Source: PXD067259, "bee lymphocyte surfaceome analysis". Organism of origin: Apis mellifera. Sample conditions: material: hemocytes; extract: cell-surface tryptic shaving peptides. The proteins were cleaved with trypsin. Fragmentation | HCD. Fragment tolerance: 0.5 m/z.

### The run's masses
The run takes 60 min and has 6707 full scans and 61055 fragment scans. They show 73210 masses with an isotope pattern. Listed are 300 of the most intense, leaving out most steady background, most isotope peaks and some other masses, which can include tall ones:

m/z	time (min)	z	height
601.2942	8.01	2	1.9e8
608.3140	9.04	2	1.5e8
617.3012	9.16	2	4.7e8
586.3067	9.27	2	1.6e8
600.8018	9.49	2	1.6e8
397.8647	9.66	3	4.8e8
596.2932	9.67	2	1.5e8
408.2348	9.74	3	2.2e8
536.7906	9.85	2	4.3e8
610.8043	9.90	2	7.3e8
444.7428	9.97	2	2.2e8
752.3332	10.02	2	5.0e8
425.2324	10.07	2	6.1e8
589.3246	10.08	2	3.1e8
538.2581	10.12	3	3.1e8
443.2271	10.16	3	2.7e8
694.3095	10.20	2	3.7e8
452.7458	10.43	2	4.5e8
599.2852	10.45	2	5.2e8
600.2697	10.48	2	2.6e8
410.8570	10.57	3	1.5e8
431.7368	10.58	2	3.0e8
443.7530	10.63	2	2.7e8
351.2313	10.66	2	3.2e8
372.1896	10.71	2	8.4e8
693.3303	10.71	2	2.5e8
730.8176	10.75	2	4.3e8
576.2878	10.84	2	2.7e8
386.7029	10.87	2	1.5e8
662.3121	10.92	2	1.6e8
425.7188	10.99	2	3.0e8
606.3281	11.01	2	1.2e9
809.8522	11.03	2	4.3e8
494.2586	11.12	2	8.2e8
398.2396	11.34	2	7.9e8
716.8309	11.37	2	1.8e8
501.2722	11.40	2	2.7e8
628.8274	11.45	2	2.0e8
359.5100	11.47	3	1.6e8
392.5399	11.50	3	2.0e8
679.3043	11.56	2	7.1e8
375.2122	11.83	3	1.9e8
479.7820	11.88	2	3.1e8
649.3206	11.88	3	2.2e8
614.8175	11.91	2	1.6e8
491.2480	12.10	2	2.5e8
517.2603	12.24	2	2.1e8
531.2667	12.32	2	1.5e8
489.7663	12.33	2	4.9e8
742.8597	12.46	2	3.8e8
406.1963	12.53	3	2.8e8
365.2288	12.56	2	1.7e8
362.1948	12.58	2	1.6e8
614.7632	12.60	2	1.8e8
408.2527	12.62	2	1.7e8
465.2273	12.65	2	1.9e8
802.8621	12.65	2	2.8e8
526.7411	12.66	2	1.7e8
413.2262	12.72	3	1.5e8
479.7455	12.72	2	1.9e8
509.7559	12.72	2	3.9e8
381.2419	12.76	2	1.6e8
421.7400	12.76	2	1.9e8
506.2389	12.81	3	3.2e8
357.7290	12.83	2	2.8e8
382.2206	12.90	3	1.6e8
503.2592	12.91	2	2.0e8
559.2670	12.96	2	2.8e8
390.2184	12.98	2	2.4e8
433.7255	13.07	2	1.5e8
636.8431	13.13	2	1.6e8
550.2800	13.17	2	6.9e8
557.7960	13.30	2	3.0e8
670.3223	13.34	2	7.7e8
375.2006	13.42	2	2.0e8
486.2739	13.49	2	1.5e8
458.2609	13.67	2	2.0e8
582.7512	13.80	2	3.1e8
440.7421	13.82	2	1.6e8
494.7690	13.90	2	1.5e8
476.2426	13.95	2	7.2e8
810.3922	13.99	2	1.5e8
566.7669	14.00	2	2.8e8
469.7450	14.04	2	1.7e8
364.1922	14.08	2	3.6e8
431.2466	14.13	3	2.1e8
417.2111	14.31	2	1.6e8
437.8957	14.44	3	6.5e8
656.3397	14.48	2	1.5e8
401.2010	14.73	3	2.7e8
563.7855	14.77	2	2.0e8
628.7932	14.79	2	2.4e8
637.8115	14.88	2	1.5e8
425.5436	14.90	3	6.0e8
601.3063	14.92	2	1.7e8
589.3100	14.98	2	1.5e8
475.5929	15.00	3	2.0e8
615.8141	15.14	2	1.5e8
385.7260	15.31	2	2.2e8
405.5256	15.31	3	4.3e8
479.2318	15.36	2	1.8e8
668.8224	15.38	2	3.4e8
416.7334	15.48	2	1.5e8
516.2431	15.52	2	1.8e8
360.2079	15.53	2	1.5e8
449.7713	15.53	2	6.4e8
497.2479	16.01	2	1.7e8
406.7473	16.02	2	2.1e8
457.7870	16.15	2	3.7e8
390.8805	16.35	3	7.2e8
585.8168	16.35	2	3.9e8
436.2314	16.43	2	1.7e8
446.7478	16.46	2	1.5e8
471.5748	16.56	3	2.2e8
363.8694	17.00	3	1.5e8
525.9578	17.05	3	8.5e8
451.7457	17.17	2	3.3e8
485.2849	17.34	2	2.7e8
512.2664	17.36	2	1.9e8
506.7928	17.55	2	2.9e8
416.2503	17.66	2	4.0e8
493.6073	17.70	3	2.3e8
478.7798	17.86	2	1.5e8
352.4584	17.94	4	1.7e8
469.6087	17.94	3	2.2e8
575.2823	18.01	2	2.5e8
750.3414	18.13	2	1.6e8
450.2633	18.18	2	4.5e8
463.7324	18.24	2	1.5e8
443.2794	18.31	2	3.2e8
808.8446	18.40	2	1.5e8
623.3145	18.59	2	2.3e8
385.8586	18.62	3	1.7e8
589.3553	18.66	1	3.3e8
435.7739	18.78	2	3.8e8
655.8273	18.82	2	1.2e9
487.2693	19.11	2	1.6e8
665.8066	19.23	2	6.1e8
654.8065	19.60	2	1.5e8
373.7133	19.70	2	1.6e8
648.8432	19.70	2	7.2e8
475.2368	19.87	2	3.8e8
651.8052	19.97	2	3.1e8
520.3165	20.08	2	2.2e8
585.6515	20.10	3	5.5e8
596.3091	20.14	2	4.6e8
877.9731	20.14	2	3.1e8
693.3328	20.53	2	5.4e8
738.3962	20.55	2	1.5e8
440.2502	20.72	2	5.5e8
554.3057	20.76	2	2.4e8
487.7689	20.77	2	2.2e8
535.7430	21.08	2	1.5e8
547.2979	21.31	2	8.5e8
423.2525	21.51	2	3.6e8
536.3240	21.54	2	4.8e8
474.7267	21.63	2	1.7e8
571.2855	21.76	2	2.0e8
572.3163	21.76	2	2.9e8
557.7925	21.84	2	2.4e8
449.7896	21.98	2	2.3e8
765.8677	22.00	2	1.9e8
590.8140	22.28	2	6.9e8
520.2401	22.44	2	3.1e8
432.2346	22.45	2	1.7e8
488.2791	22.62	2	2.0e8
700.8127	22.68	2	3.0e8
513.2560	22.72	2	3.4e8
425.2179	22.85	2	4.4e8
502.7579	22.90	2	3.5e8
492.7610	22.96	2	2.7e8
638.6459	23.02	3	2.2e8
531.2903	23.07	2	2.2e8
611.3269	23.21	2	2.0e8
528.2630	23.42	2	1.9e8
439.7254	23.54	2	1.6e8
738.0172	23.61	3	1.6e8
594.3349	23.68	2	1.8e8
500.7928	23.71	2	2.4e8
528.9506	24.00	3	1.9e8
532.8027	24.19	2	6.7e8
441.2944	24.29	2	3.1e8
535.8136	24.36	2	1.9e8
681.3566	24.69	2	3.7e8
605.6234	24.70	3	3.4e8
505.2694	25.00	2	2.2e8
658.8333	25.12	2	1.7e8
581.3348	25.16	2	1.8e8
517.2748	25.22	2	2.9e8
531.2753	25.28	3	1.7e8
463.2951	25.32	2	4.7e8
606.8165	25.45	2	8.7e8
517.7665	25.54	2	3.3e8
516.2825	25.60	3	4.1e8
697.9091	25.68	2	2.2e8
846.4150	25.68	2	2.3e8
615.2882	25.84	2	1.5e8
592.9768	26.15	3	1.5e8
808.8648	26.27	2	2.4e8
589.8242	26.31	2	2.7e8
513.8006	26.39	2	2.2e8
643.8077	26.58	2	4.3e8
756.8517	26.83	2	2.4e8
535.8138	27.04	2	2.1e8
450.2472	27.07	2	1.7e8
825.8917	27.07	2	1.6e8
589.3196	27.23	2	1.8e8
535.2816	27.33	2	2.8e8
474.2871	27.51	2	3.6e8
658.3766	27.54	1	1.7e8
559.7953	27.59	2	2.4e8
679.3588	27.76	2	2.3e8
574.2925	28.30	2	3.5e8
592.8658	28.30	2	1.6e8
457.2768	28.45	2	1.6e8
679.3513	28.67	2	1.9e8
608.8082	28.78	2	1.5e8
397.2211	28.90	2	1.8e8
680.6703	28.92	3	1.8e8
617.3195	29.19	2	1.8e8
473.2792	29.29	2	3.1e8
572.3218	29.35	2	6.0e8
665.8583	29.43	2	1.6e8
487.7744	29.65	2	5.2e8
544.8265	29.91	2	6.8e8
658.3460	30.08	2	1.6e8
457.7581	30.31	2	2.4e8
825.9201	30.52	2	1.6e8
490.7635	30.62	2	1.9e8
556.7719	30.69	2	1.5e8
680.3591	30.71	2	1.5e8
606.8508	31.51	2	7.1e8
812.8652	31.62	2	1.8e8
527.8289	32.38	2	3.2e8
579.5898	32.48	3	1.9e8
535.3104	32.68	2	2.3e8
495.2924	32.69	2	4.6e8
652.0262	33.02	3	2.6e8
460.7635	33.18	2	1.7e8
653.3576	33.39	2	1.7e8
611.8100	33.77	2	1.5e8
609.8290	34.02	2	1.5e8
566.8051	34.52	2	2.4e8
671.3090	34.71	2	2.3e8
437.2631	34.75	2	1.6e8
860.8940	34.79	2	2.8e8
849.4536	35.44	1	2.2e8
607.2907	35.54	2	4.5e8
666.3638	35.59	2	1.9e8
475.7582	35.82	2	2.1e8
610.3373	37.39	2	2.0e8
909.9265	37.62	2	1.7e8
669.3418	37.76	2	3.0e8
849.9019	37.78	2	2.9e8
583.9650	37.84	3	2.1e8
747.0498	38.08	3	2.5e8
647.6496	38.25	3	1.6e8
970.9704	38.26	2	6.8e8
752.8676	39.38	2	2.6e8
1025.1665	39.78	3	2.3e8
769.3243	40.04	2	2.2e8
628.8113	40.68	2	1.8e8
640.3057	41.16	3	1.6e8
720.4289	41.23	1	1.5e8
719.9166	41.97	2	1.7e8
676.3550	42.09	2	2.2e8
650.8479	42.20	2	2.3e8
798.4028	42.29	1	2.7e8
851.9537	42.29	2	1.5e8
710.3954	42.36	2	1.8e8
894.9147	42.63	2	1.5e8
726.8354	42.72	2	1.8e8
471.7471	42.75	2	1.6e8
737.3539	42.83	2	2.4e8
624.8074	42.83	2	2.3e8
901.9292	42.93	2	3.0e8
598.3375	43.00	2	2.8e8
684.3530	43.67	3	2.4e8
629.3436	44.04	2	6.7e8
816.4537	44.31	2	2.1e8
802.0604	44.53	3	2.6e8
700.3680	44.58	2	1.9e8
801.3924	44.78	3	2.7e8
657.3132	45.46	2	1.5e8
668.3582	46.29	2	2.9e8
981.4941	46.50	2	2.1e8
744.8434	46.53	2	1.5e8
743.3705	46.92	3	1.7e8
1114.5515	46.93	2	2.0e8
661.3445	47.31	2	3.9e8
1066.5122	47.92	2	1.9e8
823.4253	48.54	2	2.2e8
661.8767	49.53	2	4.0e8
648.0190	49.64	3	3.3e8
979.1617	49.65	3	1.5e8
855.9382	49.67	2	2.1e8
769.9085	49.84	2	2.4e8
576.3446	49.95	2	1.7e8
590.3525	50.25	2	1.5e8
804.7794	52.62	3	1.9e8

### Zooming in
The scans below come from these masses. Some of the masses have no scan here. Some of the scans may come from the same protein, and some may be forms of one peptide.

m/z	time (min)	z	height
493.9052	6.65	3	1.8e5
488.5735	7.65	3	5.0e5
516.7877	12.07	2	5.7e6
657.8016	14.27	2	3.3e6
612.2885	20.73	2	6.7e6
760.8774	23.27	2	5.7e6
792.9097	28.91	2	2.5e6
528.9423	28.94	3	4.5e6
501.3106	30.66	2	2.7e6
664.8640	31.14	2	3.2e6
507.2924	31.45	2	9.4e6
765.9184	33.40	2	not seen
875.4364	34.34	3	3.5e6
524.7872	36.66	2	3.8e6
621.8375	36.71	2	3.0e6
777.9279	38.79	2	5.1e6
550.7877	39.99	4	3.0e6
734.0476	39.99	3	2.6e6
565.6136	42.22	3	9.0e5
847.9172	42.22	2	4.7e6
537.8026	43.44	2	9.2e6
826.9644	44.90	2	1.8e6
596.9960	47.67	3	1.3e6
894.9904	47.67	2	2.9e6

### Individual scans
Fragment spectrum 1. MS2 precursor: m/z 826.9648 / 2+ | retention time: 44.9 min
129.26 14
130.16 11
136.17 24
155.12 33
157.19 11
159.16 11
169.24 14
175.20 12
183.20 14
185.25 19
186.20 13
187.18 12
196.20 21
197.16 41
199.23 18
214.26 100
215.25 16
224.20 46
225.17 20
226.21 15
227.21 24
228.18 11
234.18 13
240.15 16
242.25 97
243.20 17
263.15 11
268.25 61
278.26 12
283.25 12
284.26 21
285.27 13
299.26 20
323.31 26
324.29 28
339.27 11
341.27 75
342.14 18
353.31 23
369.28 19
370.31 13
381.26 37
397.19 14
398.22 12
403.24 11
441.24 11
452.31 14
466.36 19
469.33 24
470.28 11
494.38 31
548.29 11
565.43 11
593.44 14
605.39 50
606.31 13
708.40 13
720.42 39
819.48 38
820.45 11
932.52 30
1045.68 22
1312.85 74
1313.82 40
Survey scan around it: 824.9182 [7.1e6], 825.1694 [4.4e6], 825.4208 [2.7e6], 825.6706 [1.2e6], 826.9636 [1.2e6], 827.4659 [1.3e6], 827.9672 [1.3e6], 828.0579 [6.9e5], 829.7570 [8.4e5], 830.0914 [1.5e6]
Possible peptides: {"QLVPGLLLVDGGQESK": 0.95}
Protein: Double-stranded RNA-binding protein Staufen homolog 2 isoform X1 (LOC551666, A0A7M7GS10)
Ion assignments:
214.26 a2
242.25 b2
341.27 b3
1312.85 y13
605.39 y6
224.20 b2-18
1313.82 y13 13C
720.42 y7
819.48 y8
932.52 y9
324.29 b3-17
323.31 b3-18
1045.68 y10
129.26 y1-18
234.18 y2
606.31 y6 13C
548.29 y5
820.45 y8 13C

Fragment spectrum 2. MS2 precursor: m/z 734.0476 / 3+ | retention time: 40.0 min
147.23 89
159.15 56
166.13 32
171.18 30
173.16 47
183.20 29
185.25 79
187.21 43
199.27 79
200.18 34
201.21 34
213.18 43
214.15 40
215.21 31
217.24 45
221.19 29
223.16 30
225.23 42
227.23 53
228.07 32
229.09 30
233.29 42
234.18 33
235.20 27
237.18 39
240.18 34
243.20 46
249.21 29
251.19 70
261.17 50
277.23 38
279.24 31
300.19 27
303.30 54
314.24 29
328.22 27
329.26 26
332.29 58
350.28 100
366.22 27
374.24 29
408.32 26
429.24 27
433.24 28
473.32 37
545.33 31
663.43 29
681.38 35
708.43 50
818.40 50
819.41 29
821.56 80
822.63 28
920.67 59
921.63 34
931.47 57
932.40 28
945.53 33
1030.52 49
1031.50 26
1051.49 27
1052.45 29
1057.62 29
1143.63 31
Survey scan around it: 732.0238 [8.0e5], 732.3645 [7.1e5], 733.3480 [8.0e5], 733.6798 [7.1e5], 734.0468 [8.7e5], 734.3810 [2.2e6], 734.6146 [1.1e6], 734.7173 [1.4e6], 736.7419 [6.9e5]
Possible peptides: {"VIHSEDYADIHVLYLEGVK": 0.99}
Protein: Nuclear pore membrane glycoprotein 210 (LOC100577501, A0A7M7GF90)
Ion assignments:
350.28 b3
147.23 y1
821.56 y7
185.25 a2
920.67 y8
303.30 y3
708.43 y6
818.40 y14^2
1030.52 b9
213.18 b2
681.38 b6
921.63 y8 13C
545.33 y5
1143.63 b10
663.43 b6-18 or y17^3
1057.62 y9
822.63 y7 13C
1051.49 y18^2
1031.50 b9 13C

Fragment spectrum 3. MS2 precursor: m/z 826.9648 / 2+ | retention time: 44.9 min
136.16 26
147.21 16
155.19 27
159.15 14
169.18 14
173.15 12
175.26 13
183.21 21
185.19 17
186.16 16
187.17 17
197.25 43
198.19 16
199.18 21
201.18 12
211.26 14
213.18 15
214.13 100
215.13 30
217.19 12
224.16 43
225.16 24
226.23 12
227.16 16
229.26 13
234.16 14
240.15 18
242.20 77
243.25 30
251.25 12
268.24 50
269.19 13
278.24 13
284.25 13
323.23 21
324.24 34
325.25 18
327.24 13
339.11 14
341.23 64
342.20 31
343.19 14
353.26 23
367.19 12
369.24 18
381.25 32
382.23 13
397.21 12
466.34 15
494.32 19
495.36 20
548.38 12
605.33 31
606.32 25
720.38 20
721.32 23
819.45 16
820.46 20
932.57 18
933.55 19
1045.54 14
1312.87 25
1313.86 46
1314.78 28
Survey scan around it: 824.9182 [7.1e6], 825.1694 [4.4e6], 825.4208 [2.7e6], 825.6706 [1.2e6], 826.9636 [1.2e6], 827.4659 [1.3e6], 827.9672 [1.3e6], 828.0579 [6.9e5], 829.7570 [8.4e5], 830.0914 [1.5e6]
Same precursor as scan 1 and at about the same time. Shared peaks include that scan's y2, y5, y6, y7, y8, y9, y10 and y13.
Possible peptides: {"QLVPGLLLVDGGQESK": 0.98}
Protein: Double-stranded RNA-binding protein Staufen homolog 2 isoform X1 (LOC551666, A0A7M7GS10)
Ion assignments:
214.13 a2
242.20 b2
341.23 b3
224.16 b2-18
324.24 b3-17
605.33 y6
1312.87 y13
323.23 b3-18
495.36 b5
720.38 y7
933.55 b9
932.57 y9
819.45 y8
147.21 y1
234.16 y2
1045.54 y10
217.19 y2-17
548.38 y5

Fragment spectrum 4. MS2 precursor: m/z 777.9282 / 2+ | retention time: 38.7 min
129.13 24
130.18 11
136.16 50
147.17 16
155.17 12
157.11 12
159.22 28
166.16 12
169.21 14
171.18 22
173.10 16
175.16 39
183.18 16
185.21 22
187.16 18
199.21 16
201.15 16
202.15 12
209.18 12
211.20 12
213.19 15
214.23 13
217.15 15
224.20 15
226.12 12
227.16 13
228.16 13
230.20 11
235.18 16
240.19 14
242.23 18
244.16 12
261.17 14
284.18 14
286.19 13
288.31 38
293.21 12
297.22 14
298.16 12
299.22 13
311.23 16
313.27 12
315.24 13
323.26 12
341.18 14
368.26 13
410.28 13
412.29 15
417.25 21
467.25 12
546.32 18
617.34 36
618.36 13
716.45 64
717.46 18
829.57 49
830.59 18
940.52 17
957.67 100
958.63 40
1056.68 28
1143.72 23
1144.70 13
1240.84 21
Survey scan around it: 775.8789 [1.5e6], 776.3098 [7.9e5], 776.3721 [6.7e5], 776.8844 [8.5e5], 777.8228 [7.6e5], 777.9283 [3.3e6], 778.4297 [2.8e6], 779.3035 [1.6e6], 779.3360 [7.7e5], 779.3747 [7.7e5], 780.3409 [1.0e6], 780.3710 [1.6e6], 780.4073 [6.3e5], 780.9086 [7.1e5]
Possible peptides: {"LGSGPSVQIVAEELR": 0.99}
Protein: Double-stranded RNA-binding protein Staufen homolog 2 isoform X1 (LOC551666, A0A7M7GS10)
Ion assignments:
957.67 y8
716.45 y6
829.57 y7
958.63 y8 13C
175.16 y1
288.31 y2
617.34 y5
1056.68 y9
1143.72 y10
171.18 b2
1240.84 y11
417.25 y3
830.59 y7 13C
546.32 y4
717.46 y6 13C
412.29 b5
240.19 b3-18
297.22 b4-18
618.36 y5 13C
1144.70 y10 13C
315.24 b4
157.11 y1-18
230.20 a3

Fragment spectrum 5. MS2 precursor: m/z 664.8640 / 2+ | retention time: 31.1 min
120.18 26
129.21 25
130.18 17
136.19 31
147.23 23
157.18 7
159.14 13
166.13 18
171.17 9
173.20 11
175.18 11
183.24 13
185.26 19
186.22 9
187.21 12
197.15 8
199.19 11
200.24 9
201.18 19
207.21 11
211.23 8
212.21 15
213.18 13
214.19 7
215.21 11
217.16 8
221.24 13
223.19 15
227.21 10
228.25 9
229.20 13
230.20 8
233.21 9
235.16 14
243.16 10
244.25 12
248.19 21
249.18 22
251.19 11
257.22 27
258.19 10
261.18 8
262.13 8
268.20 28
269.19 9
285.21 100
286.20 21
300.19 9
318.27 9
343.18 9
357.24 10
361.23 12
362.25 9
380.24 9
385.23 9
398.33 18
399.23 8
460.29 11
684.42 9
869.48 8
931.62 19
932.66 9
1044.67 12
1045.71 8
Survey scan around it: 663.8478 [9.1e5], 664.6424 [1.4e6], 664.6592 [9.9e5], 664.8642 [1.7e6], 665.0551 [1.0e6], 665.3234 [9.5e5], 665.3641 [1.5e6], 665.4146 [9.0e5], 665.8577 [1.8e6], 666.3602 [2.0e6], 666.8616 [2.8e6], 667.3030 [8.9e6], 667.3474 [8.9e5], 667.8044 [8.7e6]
Possible peptides: {"FHIGEGVEVLTK": 0.99}
Protein: Nuclear pore membrane glycoprotein 210 (LOC100577501, A0A7M7GF90)
Ion assignments:
285.21 b2
257.22 a2
129.21 y1-18
147.23 y1
248.19 y2
931.62 y9
398.33 b3
361.23 y3
1044.67 y10
460.29 y4
932.66 y9 13C
380.24 b3-18
1045.71 y10 13C
869.48 b8

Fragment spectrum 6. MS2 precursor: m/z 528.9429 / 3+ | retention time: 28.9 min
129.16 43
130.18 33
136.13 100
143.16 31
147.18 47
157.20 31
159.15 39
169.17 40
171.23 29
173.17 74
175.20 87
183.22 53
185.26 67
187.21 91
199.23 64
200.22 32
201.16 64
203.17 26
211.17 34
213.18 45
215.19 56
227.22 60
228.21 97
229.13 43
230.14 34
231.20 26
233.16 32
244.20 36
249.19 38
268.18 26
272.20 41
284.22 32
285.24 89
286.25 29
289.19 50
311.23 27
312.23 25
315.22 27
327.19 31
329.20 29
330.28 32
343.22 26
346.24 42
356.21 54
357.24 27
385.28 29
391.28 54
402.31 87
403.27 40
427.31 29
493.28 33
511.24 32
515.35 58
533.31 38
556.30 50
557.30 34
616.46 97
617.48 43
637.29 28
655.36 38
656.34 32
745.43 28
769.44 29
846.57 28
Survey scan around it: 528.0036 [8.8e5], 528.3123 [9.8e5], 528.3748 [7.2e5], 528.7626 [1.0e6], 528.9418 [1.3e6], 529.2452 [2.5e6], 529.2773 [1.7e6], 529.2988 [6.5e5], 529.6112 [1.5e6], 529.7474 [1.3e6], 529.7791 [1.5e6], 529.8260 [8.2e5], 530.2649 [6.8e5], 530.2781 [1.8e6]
Possible peptides: {"FHAAEVNAETILNR": 0.99}
Protein: Nuclear pore membrane glycoprotein 210 (LOC100577501, A0A7M7GF90)
Ion assignments:
616.46 y5
285.24 b2
175.20 y1
402.31 y3
515.35 y4
356.21 b3
556.30 b5
289.19 y2
617.48 y5 13C
655.36 b6
157.20 y1-18
143.16 b2^2
385.28 b7^2 or y3-17
769.44 b7
427.31 b4
745.43 y6
637.29 b6-18
268.18 b2-17

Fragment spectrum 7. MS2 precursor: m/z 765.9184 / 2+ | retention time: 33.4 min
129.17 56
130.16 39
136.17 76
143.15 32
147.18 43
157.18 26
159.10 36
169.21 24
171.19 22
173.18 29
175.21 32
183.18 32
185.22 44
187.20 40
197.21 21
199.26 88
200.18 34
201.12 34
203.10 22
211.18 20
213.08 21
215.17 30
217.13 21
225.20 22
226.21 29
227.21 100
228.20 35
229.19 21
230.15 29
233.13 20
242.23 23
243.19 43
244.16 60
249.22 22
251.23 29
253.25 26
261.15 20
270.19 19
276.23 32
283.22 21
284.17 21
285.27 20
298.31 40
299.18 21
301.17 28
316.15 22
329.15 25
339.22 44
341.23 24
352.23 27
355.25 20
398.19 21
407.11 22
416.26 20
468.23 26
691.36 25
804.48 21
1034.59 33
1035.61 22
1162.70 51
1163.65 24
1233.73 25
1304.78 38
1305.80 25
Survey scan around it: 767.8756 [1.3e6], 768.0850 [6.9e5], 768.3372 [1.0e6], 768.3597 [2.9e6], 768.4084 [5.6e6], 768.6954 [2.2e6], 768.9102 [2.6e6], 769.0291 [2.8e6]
Possible peptides: {"ILAAGATEINVAMTR": 0.99}
Protein: Nuclear pore membrane glycoprotein 210 (LOC100577501, A0A7M7GF90)
Ion assignments:
227.21 b2
199.26 a2
1162.70 y11
298.31 b3
1304.78 y13
1034.59 y9
276.23 y2
175.21 y1
157.18 y1-18
1233.73 y12
1305.80 y13 13C
691.36 y6
1163.65 y11 13C
1035.61 y9 13C
804.48 y7
270.19 a3

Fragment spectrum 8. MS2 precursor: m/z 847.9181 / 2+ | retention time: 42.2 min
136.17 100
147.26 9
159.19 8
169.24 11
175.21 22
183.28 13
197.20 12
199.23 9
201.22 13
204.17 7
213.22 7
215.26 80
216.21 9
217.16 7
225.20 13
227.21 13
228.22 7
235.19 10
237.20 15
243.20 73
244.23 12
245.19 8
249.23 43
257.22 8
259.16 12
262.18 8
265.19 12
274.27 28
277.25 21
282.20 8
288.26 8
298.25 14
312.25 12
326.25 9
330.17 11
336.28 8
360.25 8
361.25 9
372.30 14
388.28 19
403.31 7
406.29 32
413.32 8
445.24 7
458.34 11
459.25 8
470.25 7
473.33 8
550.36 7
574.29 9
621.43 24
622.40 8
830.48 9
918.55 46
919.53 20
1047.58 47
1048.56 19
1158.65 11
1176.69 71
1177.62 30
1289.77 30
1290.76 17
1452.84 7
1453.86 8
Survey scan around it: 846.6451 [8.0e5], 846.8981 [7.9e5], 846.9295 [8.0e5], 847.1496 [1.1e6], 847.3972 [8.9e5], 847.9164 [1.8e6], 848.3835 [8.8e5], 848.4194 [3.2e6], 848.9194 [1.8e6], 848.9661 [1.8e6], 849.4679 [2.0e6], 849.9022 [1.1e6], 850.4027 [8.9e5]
Possible peptides: {"ELYIEEAPEAFEVR": 0.99}
Protein: Nuclear pore membrane glycoprotein 210 (LOC100577501, A0A7M7GF90)
Ion assignments:
136.17 immonium Y
215.26 a2
243.20 b2
1176.69 y10
1047.58 y9
918.55 y8
406.29 b3
1289.77 y11
1177.62 y10 13C
274.27 y2
621.43 y5
175.21 y1
919.53 y8 13C
1048.56 y9 13C
388.28 b3-18
1290.76 y11 13C
225.20 b2-18
1158.65 y10-18
830.48 b7-18 or y7-17
622.40 y5 13C
257.22 y2-17
403.31 y3
550.36 y4
1452.84 y12

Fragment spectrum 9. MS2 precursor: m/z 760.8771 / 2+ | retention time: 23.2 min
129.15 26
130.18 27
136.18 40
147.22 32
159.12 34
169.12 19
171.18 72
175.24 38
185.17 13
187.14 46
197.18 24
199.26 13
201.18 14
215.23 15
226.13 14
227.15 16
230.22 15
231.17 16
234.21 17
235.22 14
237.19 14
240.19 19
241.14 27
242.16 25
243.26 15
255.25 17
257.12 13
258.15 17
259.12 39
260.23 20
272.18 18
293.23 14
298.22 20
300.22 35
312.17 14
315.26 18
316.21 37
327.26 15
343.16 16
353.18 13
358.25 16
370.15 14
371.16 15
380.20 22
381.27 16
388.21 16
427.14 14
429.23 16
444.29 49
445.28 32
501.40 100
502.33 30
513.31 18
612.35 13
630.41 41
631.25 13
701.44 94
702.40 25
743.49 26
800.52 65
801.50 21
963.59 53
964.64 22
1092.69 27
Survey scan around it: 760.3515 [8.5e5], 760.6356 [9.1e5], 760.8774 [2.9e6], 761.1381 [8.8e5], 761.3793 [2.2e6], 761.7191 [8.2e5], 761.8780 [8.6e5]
Possible peptides: {"LGEEEYVAEGPSIK": 0.99}
Protein: Double-stranded RNA-binding protein Staufen homolog 2 isoform X1 (LOC551666, A0A7M7GS10)
Ion assignments:
501.40 y5
701.44 y7
171.18 b2
800.52 y8
963.59 y9
444.29 y4
630.41 y6
136.18 immonium Y
300.22 b3
147.22 y1
502.33 y5 13C
130.18 y1-17
1092.69 y10
129.15 y1-18
702.40 y7 13C
964.64 y9 13C
801.50 y8 13C
260.23 y2
272.18 a3
429.23 b4
631.25 y6 13C

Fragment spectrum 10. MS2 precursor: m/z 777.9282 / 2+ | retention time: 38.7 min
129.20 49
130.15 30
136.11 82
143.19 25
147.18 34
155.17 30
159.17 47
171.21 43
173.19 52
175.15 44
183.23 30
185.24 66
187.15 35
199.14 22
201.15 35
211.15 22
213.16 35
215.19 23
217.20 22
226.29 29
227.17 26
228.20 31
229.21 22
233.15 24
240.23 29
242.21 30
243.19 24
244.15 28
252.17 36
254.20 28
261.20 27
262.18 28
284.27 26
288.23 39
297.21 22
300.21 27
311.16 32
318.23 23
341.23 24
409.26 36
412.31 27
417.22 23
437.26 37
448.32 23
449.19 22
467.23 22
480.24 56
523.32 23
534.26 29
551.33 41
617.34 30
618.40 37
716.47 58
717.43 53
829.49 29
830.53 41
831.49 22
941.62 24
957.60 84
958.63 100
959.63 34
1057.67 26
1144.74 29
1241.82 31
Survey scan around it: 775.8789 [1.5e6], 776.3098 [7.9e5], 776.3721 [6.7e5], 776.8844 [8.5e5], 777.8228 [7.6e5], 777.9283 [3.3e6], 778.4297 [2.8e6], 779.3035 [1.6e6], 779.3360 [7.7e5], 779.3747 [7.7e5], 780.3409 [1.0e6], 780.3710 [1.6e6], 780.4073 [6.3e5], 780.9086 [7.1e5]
The same precursor as scan 4 and at about the same time. The peaks in common include scan 4's b5, y1, y2, y3, y5, y6, y7 and y8.
Possible peptides: {"LGSGPSVQIVAEELR": 0.99}
Protein: Double-stranded RNA-binding protein Staufen homolog 2 isoform X1 (LOC551666, A0A7M7GS10)
Ion assignments:
957.60 y8
716.47 y6
175.15 y1
171.21 b2
288.23 y2
617.34 y5
240.23 b3-18
829.49 y7
412.31 b5
143.19 a2
417.22 y3
297.21 b4-18

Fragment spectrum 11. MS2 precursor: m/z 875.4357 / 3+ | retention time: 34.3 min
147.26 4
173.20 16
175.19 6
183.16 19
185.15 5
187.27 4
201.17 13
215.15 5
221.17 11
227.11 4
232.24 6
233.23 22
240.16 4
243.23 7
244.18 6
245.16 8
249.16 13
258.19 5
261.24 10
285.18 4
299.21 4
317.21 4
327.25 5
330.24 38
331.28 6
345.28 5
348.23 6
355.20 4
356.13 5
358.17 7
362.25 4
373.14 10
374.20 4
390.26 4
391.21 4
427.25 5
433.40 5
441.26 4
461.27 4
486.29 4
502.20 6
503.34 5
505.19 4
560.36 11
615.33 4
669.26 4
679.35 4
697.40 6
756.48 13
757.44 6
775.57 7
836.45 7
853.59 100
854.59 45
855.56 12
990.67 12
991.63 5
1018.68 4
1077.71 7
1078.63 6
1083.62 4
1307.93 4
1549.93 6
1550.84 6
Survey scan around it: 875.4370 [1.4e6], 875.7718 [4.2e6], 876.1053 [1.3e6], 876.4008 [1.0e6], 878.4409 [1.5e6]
Possible peptides: {"VTFLEDEQINETQSHPPVGGTIGR": 0.99}
Protein: Double-stranded RNA-binding protein Staufen homolog 2 isoform X1 (LOC551666, A0A7M7GS10)
Ion assignments:
853.59 y9
854.59 y9 13C
330.24 b3-18 or y7^2
183.16 b2-18
173.20 a2 or y3^2
756.48 y8
201.17 b2
990.67 y10
560.36 y6
775.57 y15^2
1077.71 y11
757.44 y8 13C
175.19 y1
232.24 y2
1549.93 y15
1550.84 y15 13C
348.23 b3
991.63 y10 13C
433.40 a4
215.15 y2-17
327.25 y3-18
345.28 y3
461.27 b4

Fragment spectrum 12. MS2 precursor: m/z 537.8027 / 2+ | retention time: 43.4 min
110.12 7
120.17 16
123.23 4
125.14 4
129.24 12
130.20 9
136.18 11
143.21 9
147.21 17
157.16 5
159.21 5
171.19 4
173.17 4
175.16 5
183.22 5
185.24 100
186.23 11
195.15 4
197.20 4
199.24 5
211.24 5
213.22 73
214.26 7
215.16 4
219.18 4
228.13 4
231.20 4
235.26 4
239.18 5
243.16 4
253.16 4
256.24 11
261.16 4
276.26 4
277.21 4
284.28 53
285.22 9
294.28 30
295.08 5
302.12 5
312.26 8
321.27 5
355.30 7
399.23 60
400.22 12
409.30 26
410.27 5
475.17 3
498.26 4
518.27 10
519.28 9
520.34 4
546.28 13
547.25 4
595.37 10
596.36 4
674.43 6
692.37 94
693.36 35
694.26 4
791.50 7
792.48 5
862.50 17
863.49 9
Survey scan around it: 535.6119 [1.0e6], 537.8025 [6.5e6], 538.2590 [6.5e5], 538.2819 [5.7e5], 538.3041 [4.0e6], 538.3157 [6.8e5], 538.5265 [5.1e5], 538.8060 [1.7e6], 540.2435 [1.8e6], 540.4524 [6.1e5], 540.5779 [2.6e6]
Possible peptides: {"VLAVPWDFK": 0.99}
Protein: Nuclear pore membrane glycoprotein 210 (LOC100577501, A0A7M7GF90)
Ion assignments:
185.24 a2
692.37 y5
213.22 b2
284.28 b3
693.36 y5 13C
294.28 y2
409.30 y3
147.21 y1
862.50 y7
120.17 immonium F
129.24 y1-18
256.24 a3
595.37 y4
863.49 y7 13C
791.50 y6
355.30 a4
674.43 y5-18
410.27 y3 13C
159.21 immonium W
276.26 y2-18
195.15 b2-18
596.36 y4 13C

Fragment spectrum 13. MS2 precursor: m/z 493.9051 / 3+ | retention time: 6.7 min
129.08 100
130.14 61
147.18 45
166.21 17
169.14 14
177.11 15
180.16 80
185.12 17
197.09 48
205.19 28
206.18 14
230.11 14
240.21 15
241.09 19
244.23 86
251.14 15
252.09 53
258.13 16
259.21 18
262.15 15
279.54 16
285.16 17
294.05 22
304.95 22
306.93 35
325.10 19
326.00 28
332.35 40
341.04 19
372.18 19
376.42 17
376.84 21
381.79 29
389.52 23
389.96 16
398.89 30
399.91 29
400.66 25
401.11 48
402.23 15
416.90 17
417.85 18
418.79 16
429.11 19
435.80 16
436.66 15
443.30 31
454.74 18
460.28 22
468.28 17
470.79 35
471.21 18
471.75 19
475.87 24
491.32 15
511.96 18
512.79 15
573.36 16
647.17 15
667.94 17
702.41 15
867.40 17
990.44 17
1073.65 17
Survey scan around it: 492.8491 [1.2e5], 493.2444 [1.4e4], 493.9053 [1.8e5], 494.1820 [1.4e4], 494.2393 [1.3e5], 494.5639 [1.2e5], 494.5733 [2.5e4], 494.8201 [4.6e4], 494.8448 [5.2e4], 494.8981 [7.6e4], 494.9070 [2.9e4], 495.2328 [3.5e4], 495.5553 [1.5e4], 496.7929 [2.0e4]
Possible peptides: {"LM[+15.9949]HNHEEIQGQK": 0.99}
Protein: Nuclear pore membrane glycoprotein 210 (LOC100577501, A0A7M7GF90)
Ion assignments:
129.08 y1-18
147.18 y1
332.35 y3
443.30 y4-17
460.28 y4
325.10 b5^2
573.36 y5
389.96 b6^2
702.41 y6

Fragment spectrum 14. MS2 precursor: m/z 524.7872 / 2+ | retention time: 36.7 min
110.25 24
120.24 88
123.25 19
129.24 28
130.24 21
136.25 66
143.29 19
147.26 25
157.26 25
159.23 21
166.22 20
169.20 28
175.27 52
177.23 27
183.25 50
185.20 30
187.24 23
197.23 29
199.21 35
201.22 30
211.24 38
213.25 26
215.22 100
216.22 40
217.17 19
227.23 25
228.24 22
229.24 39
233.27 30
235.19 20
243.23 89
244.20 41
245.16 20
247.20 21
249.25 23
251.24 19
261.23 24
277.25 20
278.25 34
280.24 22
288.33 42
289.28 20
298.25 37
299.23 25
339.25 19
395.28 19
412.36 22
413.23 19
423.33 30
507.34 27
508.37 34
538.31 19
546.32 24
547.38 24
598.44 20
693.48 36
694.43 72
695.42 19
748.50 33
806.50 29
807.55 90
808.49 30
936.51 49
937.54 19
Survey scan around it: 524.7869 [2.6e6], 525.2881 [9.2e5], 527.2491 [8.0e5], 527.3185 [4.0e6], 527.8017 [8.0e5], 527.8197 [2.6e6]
Possible peptides: {"IEIFEELR": 0.98}
Protein: Nuclear pore membrane glycoprotein 210 (LOC100577501, A0A7M7GF90)
Ion assignments:
215.22 a2
243.23 b2
120.24 immonium F
175.27 y1
288.33 y2
693.48 y5
806.50 y6
157.26 y1-18
546.32 y4

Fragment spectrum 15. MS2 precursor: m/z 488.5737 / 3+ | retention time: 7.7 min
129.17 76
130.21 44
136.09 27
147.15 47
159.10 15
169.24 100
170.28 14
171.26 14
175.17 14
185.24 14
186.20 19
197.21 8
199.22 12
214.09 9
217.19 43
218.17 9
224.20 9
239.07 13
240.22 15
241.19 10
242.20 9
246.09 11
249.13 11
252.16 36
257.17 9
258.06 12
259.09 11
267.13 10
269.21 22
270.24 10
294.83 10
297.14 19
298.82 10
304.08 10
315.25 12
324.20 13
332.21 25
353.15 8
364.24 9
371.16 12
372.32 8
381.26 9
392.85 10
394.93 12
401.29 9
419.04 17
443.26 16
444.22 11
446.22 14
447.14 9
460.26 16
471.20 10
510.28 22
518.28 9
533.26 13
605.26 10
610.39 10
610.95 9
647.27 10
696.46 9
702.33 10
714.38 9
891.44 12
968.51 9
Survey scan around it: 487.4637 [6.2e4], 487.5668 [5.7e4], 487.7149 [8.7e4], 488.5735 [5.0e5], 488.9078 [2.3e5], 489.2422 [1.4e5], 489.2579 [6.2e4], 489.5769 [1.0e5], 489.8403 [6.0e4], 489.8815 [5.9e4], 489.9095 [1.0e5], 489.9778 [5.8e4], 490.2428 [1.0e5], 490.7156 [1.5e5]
Compared with scan 13, the neutral mass is about 15.99 Da lighter. Recurring here: scan 13's y1, y3, y4 and y6.
Possible peptides: {"LMHNHEEIQGQK": 0.99}
Protein: Nuclear pore membrane glycoprotein 210 (LOC100577501, A0A7M7GF90)
Ion assignments:
129.17 y1-18
147.15 y1
217.19 a2
332.21 y3
443.26 y4-17
460.26 y4
446.22 b7^2
891.44 b7
610.39 y10^2
702.33 y6
257.17 y2-18
364.24 b3-18
968.51 y8

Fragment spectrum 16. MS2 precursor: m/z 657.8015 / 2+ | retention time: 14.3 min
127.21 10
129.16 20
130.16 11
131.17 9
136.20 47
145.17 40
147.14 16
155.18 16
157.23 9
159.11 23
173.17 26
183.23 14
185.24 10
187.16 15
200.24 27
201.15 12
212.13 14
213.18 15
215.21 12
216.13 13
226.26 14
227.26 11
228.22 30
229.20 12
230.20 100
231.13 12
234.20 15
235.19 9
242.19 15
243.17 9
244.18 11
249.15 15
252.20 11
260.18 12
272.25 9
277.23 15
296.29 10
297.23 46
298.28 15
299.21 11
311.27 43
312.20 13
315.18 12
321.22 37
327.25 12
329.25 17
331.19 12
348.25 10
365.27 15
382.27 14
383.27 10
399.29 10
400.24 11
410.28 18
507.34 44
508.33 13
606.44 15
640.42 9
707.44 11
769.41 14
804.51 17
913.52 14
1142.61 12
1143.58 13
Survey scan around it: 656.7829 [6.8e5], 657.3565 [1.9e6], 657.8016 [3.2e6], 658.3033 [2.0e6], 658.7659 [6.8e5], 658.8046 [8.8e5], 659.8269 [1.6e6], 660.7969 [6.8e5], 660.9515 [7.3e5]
Possible peptides: {"ATGGDGSYVWSSK": 0.99}
Protein: Nuclear pore membrane glycoprotein 210 (LOC100577501, A0A7M7GF90)
Ion assignments:
230.20 b3
136.20 immonium Y
507.34 y4
145.17 a2
321.22 y3
173.17 b2
159.11 immonium W
129.16 y1-18
147.14 y1
155.18 b2-18
606.44 y5
234.20 y2
212.13 b3-18
913.52 y8
769.41 y6
508.33 y4 13C
1142.61 y11

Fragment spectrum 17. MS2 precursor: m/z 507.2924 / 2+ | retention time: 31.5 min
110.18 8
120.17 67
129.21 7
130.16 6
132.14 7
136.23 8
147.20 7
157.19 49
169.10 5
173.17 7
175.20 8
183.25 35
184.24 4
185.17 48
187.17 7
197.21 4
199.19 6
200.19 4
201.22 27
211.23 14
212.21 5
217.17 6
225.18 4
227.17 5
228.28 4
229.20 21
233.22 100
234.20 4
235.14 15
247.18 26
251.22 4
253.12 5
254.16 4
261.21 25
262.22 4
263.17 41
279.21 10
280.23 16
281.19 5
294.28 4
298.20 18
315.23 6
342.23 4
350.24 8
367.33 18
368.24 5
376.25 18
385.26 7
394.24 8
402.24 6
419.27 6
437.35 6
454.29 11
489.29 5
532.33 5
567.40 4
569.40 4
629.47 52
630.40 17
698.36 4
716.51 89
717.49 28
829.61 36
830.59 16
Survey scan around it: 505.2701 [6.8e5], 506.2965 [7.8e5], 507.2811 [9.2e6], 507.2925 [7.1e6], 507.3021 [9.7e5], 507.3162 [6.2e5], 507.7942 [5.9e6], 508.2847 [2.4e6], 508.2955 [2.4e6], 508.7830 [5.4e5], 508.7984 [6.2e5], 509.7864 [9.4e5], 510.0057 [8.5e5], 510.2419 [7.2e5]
Possible peptides: {"SPISPIRPF": 0.99}
Protein: Nuclear pore membrane glycoprotein 210 (LOC100577501, A0A7M7GF90)
Ion assignments:
716.51 y6
120.17 immonium F
629.47 y5
157.19 a2
185.17 b2
263.17 y2
829.61 y7
717.49 y6 13C
298.20 b3
367.33 b4-18 or b7-18^2
630.40 y5 13C
280.23 b3-18
454.29 a5
385.26 b4
419.27 y3
402.24 y3-17
315.23 y5^2
532.33 y4
567.40 a6

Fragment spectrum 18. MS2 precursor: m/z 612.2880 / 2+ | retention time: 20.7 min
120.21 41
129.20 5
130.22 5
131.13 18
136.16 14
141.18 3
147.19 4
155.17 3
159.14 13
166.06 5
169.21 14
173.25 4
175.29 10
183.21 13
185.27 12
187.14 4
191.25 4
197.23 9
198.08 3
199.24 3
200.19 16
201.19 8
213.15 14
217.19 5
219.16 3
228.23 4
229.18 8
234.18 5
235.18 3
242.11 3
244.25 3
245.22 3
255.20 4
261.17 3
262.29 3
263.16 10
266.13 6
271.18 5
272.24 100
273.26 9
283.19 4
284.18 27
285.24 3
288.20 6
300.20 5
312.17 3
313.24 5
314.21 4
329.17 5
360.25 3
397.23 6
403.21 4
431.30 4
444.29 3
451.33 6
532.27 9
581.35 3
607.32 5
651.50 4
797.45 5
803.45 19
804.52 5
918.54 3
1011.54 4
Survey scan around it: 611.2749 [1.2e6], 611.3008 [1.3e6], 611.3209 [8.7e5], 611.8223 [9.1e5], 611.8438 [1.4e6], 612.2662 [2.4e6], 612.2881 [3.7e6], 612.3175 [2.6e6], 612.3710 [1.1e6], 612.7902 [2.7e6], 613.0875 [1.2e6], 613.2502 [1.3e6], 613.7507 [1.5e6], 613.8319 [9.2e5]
Possible peptides: {"SAFDPVYGDPR": 0.99}
Protein: Nuclear pore membrane glycoprotein 210 (LOC100577501, A0A7M7GF90)
Ion assignments:
272.24 y2
120.21 immonium F
803.45 y7
131.13 a2
136.16 immonium Y
159.14 b2
175.29 y1
288.20 b3-18
804.52 y7 13C
607.32 y5
255.20 y2-17
403.21 b4-18
918.54 y8
444.29 y4
141.18 b2-18

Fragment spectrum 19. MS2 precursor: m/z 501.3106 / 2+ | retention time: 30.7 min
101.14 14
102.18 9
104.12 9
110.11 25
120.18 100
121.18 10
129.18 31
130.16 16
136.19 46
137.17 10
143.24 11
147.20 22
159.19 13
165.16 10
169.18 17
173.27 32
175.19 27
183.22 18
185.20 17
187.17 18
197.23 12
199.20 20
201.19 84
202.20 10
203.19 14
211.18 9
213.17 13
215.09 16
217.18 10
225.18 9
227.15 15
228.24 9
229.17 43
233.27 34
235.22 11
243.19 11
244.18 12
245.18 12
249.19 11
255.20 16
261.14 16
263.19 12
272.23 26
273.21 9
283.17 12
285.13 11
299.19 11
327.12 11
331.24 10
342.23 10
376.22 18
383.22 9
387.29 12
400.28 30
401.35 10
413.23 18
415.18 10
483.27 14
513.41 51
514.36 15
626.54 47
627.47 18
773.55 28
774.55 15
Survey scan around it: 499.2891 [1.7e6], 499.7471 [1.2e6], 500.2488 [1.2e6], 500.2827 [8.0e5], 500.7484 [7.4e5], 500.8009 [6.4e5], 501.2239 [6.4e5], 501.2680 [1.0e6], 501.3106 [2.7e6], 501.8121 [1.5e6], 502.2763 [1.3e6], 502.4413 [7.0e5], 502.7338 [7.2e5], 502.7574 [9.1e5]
Possible peptides: {"DLFLIKPR": 0.99}
Protein: Nuclear pore membrane glycoprotein 210 (LOC100577501, A0A7M7GF90)
Ion assignments:
120.18 immonium F
201.19 a2
513.41 y4
626.54 y5
229.17 b2
400.28 y3
773.55 y6
175.19 y1
272.23 y2
627.47 y5 13C
376.22 b3
255.20 y2-17
774.55 y6 13C
514.36 y4 13C
387.29 y6^2
401.35 y3 13C
211.18 b2-18

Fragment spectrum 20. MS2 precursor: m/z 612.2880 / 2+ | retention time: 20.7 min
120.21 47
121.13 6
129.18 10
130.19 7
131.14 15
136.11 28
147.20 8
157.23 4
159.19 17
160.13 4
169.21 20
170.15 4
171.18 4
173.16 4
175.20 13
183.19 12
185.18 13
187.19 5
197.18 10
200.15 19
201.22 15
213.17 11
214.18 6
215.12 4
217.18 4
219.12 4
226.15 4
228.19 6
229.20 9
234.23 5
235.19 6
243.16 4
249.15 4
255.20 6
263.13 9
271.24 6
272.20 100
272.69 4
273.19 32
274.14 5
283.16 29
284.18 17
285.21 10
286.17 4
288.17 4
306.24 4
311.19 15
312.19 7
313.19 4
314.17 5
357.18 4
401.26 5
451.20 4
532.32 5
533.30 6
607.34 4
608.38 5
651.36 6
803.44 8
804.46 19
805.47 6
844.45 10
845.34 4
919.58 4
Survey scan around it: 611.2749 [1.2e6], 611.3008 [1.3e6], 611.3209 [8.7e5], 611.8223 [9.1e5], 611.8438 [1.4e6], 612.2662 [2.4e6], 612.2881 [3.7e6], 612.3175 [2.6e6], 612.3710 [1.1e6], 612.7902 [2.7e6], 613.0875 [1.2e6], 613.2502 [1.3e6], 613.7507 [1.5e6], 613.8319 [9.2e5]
The same precursor as scan 18 and at about the same time. Shared peaks include that scan's b2, y1, y2, y5 and y7.
Possible peptides: {"SAFDPVYGDPR": 0.99}
Protein: Nuclear pore membrane glycoprotein 210 (LOC100577501, A0A7M7GF90)
Ion assignments:
272.20 y2
120.21 immonium F
136.11 immonium Y
159.19 b2
131.14 a2
175.20 y1
803.44 y7
255.20 y2-17
607.34 y5
157.23 y1-18
288.17 b3-18
306.24 b3

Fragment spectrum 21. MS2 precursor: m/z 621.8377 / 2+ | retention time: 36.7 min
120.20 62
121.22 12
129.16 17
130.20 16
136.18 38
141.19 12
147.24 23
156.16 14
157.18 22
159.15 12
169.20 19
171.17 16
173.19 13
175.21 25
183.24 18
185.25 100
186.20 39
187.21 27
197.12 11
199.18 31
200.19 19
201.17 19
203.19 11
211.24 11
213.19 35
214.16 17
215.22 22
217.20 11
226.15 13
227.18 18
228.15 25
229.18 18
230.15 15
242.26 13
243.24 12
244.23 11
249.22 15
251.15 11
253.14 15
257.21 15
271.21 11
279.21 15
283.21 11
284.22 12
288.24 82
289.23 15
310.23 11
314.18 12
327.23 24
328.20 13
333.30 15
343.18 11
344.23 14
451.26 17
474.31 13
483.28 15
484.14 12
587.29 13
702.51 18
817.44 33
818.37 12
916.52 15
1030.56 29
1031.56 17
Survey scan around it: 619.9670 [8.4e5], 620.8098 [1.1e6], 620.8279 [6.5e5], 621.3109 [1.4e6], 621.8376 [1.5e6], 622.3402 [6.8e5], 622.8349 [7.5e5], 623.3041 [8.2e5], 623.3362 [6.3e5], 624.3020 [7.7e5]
Possible peptides: {"VLNVDDIADIR": 0.99}
Protein: Nuclear pore membrane glycoprotein 210 (LOC100577501, A0A7M7GF90)
Ion assignments:
185.25 a2
288.24 y2
213.19 b2
817.44 y7
1030.56 y9
175.21 y1
327.23 b3
157.18 y1-18
702.51 y6
1031.56 y9 13C
916.52 y8
474.31 y4
587.29 y5
818.37 y7 13C
310.23 b3-17
271.21 y2-17

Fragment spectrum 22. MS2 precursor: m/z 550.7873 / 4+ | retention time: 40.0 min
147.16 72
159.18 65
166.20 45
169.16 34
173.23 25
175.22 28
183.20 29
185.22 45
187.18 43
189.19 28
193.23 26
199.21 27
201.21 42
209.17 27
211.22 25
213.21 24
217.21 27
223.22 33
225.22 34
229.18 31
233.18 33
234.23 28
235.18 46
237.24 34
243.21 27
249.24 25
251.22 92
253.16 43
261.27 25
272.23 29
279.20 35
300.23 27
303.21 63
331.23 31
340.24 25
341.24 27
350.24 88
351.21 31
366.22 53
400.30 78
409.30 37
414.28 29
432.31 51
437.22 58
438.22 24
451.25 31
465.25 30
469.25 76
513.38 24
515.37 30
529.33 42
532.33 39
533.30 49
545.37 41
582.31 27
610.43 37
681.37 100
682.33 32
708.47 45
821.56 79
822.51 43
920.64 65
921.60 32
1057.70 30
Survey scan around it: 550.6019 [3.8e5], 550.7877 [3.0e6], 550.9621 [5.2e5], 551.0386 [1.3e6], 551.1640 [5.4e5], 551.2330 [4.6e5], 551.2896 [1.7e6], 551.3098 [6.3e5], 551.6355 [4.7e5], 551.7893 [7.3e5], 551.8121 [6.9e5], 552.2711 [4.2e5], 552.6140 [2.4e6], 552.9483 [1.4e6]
The same neutral mass as scan 2, in a different charge state and at about the same time. Recurring here: that scan's b6, y1, y3, y5, y6, y7, y8 and y9.
Possible peptides: {"VIHSEDYADIHVLYLEGVK": 0.99}
Protein: Nuclear pore membrane glycoprotein 210 (LOC100577501, A0A7M7GF90)
Ion assignments:
681.37 b6
350.24 b3
821.56 y7
147.16 y1
920.64 y8
303.21 y3
437.22 b4
432.31 y4
185.22 a2
708.47 y6
822.51 y7 13C
529.33 y9^2
545.37 y5
921.60 y8 13C
682.33 b6 13C
1057.70 y9
414.28 y4-18
341.24 b6^2
213.21 b2

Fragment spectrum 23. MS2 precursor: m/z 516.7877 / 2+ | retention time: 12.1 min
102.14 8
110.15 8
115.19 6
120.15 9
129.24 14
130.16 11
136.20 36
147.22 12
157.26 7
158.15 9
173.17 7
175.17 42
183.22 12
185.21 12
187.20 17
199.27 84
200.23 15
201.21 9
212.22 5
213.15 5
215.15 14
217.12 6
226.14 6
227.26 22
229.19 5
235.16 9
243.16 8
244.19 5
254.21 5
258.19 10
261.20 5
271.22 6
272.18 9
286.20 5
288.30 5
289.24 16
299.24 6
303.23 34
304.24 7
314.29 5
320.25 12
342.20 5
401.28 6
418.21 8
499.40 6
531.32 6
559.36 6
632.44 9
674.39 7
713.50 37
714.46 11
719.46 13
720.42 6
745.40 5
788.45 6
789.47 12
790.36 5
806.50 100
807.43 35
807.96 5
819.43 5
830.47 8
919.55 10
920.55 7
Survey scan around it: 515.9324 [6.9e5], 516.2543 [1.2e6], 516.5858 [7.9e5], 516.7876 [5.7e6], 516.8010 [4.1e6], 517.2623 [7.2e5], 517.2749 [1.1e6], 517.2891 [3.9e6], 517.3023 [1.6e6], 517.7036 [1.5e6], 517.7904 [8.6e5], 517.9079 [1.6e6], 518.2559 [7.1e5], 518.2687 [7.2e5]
Possible peptides: {"IISSTLENR": 0.99}
Protein: Nuclear pore membrane glycoprotein 210 (LOC100577501, A0A7M7GF90)
Ion assignments:
806.50 y7
199.27 a2
175.17 y1
807.43 y7 13C
227.26 b2
289.24 y2
719.46 y6
789.47 y7-17
919.55 y8
272.18 y2-17
632.44 y5
158.15 y1-17
418.21 y3
157.26 y1-18
788.45 y7-18
531.32 y4
720.42 y6 13C
271.22 y2-18
286.20 a3
790.36 y7-17 13C
314.29 b3

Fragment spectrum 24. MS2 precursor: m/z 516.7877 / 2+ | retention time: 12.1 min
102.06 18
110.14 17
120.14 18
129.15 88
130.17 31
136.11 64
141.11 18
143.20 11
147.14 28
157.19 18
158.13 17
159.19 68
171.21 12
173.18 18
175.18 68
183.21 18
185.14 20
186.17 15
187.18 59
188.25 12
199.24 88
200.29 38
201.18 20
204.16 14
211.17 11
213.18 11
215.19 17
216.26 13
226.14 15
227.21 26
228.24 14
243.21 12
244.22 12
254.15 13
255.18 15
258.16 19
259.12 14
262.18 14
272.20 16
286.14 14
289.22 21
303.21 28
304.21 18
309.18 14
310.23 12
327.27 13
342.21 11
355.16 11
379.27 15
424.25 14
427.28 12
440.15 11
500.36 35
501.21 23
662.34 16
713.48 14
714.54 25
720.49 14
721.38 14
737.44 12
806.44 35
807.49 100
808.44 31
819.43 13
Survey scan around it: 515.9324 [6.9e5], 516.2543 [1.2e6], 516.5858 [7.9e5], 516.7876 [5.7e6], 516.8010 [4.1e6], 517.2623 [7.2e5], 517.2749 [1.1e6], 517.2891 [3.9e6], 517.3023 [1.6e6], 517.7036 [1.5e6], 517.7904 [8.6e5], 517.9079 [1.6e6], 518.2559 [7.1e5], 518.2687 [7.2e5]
Possible peptides: none found

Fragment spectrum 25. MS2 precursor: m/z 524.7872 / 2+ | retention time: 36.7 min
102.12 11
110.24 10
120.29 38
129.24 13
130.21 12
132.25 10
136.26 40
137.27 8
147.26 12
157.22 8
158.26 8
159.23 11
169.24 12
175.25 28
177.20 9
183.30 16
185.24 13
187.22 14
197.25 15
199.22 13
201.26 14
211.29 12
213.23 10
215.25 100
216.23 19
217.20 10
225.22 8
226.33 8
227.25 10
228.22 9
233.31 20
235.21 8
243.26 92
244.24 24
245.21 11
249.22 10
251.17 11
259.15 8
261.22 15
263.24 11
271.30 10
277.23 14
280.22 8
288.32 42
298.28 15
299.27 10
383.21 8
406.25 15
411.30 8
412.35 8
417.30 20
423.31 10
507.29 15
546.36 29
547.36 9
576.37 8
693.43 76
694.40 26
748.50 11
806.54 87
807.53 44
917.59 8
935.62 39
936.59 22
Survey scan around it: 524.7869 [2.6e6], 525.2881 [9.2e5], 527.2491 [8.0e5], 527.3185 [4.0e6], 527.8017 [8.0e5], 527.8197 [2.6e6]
The same precursor as scan 14 and at about the same time. Recurring here: that scan's b2, y1, y2, y4, y5 and y6.
Possible peptides: {"IEIFEELR": 0.99}
Protein: Nuclear pore membrane glycoprotein 210 (LOC100577501, A0A7M7GF90)
Ion assignments:
215.25 a2
243.26 b2
806.54 y6
693.43 y5
807.53 y6 13C
288.32 y2
935.62 y7
120.29 immonium F
546.36 y4
175.25 y1
694.40 y5 13C
936.59 y7 13C
417.30 y3
271.30 y2-17
547.36 y4 13C
157.22 y1-18
225.22 b2-18
917.59 y7-18

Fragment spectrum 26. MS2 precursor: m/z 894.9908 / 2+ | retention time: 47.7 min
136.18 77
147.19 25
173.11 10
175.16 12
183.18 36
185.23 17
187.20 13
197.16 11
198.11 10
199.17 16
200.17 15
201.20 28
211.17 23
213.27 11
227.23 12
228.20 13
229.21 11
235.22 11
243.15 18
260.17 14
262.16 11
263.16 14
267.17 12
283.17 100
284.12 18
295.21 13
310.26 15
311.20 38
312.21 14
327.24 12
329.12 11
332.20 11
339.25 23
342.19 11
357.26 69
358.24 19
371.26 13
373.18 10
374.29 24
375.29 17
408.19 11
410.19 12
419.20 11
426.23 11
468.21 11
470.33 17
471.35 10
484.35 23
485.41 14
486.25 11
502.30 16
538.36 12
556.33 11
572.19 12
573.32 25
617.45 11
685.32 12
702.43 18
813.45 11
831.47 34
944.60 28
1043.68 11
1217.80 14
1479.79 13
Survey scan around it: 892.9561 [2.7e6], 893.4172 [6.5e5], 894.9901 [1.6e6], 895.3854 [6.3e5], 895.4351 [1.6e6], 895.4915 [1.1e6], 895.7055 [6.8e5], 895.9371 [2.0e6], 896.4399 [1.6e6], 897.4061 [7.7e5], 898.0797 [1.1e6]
Possible peptides: {"EVQSESATIQVFLPLK": 0.90}
Protein: Nuclear pore membrane glycoprotein 210 (LOC100577501, A0A7M7GF90)
Ion assignments:
357.26 y3 or b3
201.20 a2
573.32 b5
147.19 y1
339.25 b3-18
211.17 b2-18
470.33 y4
260.17 y2
617.45 y5
229.21 b2
426.23 b4-18
556.33 b5-17

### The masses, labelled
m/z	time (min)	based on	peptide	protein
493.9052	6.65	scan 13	LM[+15.9949]HNHEEIQGQK	Nuclear pore membrane glycoprotein 210 (A0A7M7GF90)
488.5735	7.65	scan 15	LMHNHEEIQGQK	Nuclear pore membrane glycoprotein 210 (A0A7M7GF90)
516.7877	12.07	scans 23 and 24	IISSTLENR	Nuclear pore membrane glycoprotein 210 (A0A7M7GF90)
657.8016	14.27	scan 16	ATGGDGSYVWSSK	Nuclear pore membrane glycoprotein 210 (A0A7M7GF90)
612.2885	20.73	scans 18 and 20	SAFDPVYGDPR	Nuclear pore membrane glycoprotein 210 (A0A7M7GF90)
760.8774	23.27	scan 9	LGEEEYVAEGPSIK	Double-stranded RNA-binding protein Staufen homolog 2 isoform X1 (A0A7M7GS10)
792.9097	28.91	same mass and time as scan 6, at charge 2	FHAAEVNAETILNR	Nuclear pore membrane glycoprotein 210 (A0A7M7GF90)
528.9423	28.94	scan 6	FHAAEVNAETILNR	Nuclear pore membrane glycoprotein 210 (A0A7M7GF90)
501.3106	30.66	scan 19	DLFLIKPR	Nuclear pore membrane glycoprotein 210 (A0A7M7GF90)
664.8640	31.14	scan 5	FHIGEGVEVLTK	Nuclear pore membrane glycoprotein 210 (A0A7M7GF90)
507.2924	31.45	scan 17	SPISPIRPF	Nuclear pore membrane glycoprotein 210 (A0A7M7GF90)
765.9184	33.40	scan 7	ILAAGATEINVAMTR	Nuclear pore membrane glycoprotein 210 (A0A7M7GF90)
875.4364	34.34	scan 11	VTFLEDEQINETQSHPPVGGTIGR	Double-stranded RNA-binding protein Staufen homolog 2 isoform X1 (A0A7M7GS10)
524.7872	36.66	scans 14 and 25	IEIFEELR	Nuclear pore membrane glycoprotein 210 (A0A7M7GF90)
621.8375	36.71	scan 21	VLNVDDIADIR	Nuclear pore membrane glycoprotein 210 (A0A7M7GF90)
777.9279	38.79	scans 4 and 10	LGSGPSVQIVAEELR	Double-stranded RNA-binding protein Staufen homolog 2 isoform X1 (A0A7M7GS10)
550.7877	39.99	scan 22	VIHSEDYADIHVLYLEGVK	Nuclear pore membrane glycoprotein 210 (A0A7M7GF90)
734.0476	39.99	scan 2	VIHSEDYADIHVLYLEGVK	Nuclear pore membrane glycoprotein 210 (A0A7M7GF90)
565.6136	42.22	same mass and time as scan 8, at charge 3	ELYIEEAPEAFEVR	Nuclear pore membrane glycoprotein 210 (A0A7M7GF90)
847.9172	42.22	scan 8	ELYIEEAPEAFEVR	Nuclear pore membrane glycoprotein 210 (A0A7M7GF90)
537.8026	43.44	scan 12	VLAVPWDFK	Nuclear pore membrane glycoprotein 210 (A0A7M7GF90)
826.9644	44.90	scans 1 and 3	QLVPGLLLVDGGQESK	Double-stranded RNA-binding protein Staufen homolog 2 isoform X1 (A0A7M7GS10)
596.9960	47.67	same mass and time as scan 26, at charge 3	EVQSESATIQVFLPLK	Nuclear pore membrane glycoprotein 210 (A0A7M7GF90)
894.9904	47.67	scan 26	EVQSESATIQVFLPLK	Nuclear pore membrane glycoprotein 210 (A0A7M7GF90)

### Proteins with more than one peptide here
- Scans 1, 3, 4, 9, 10 and 11: 4 peptides of Double-stranded RNA-binding protein Staufen homolog 2 isoform X1 (LOC551666, A0A7M7GS10). These scans cover residues 221-234 and 612-666 of its 785 residues.
- Scans 2, 5, 6, 7, 8, 12, 13, 14, 15, 16, 17, 18, 19, 20, 21, 22, 23, 25 and 26: 15 peptides of Nuclear pore membrane glycoprotein 210 (LOC100577501, A0A7M7GF90). These scans cover residues 133-146, 376-387, 456-464, 475-487, 502-516, 931-941, 1074-1089, 1158-1176, 1284-1291, 1434-1447, 1646-1653, 1673-1681, 1765-1776 and 1879-1898 of its 1913 residues.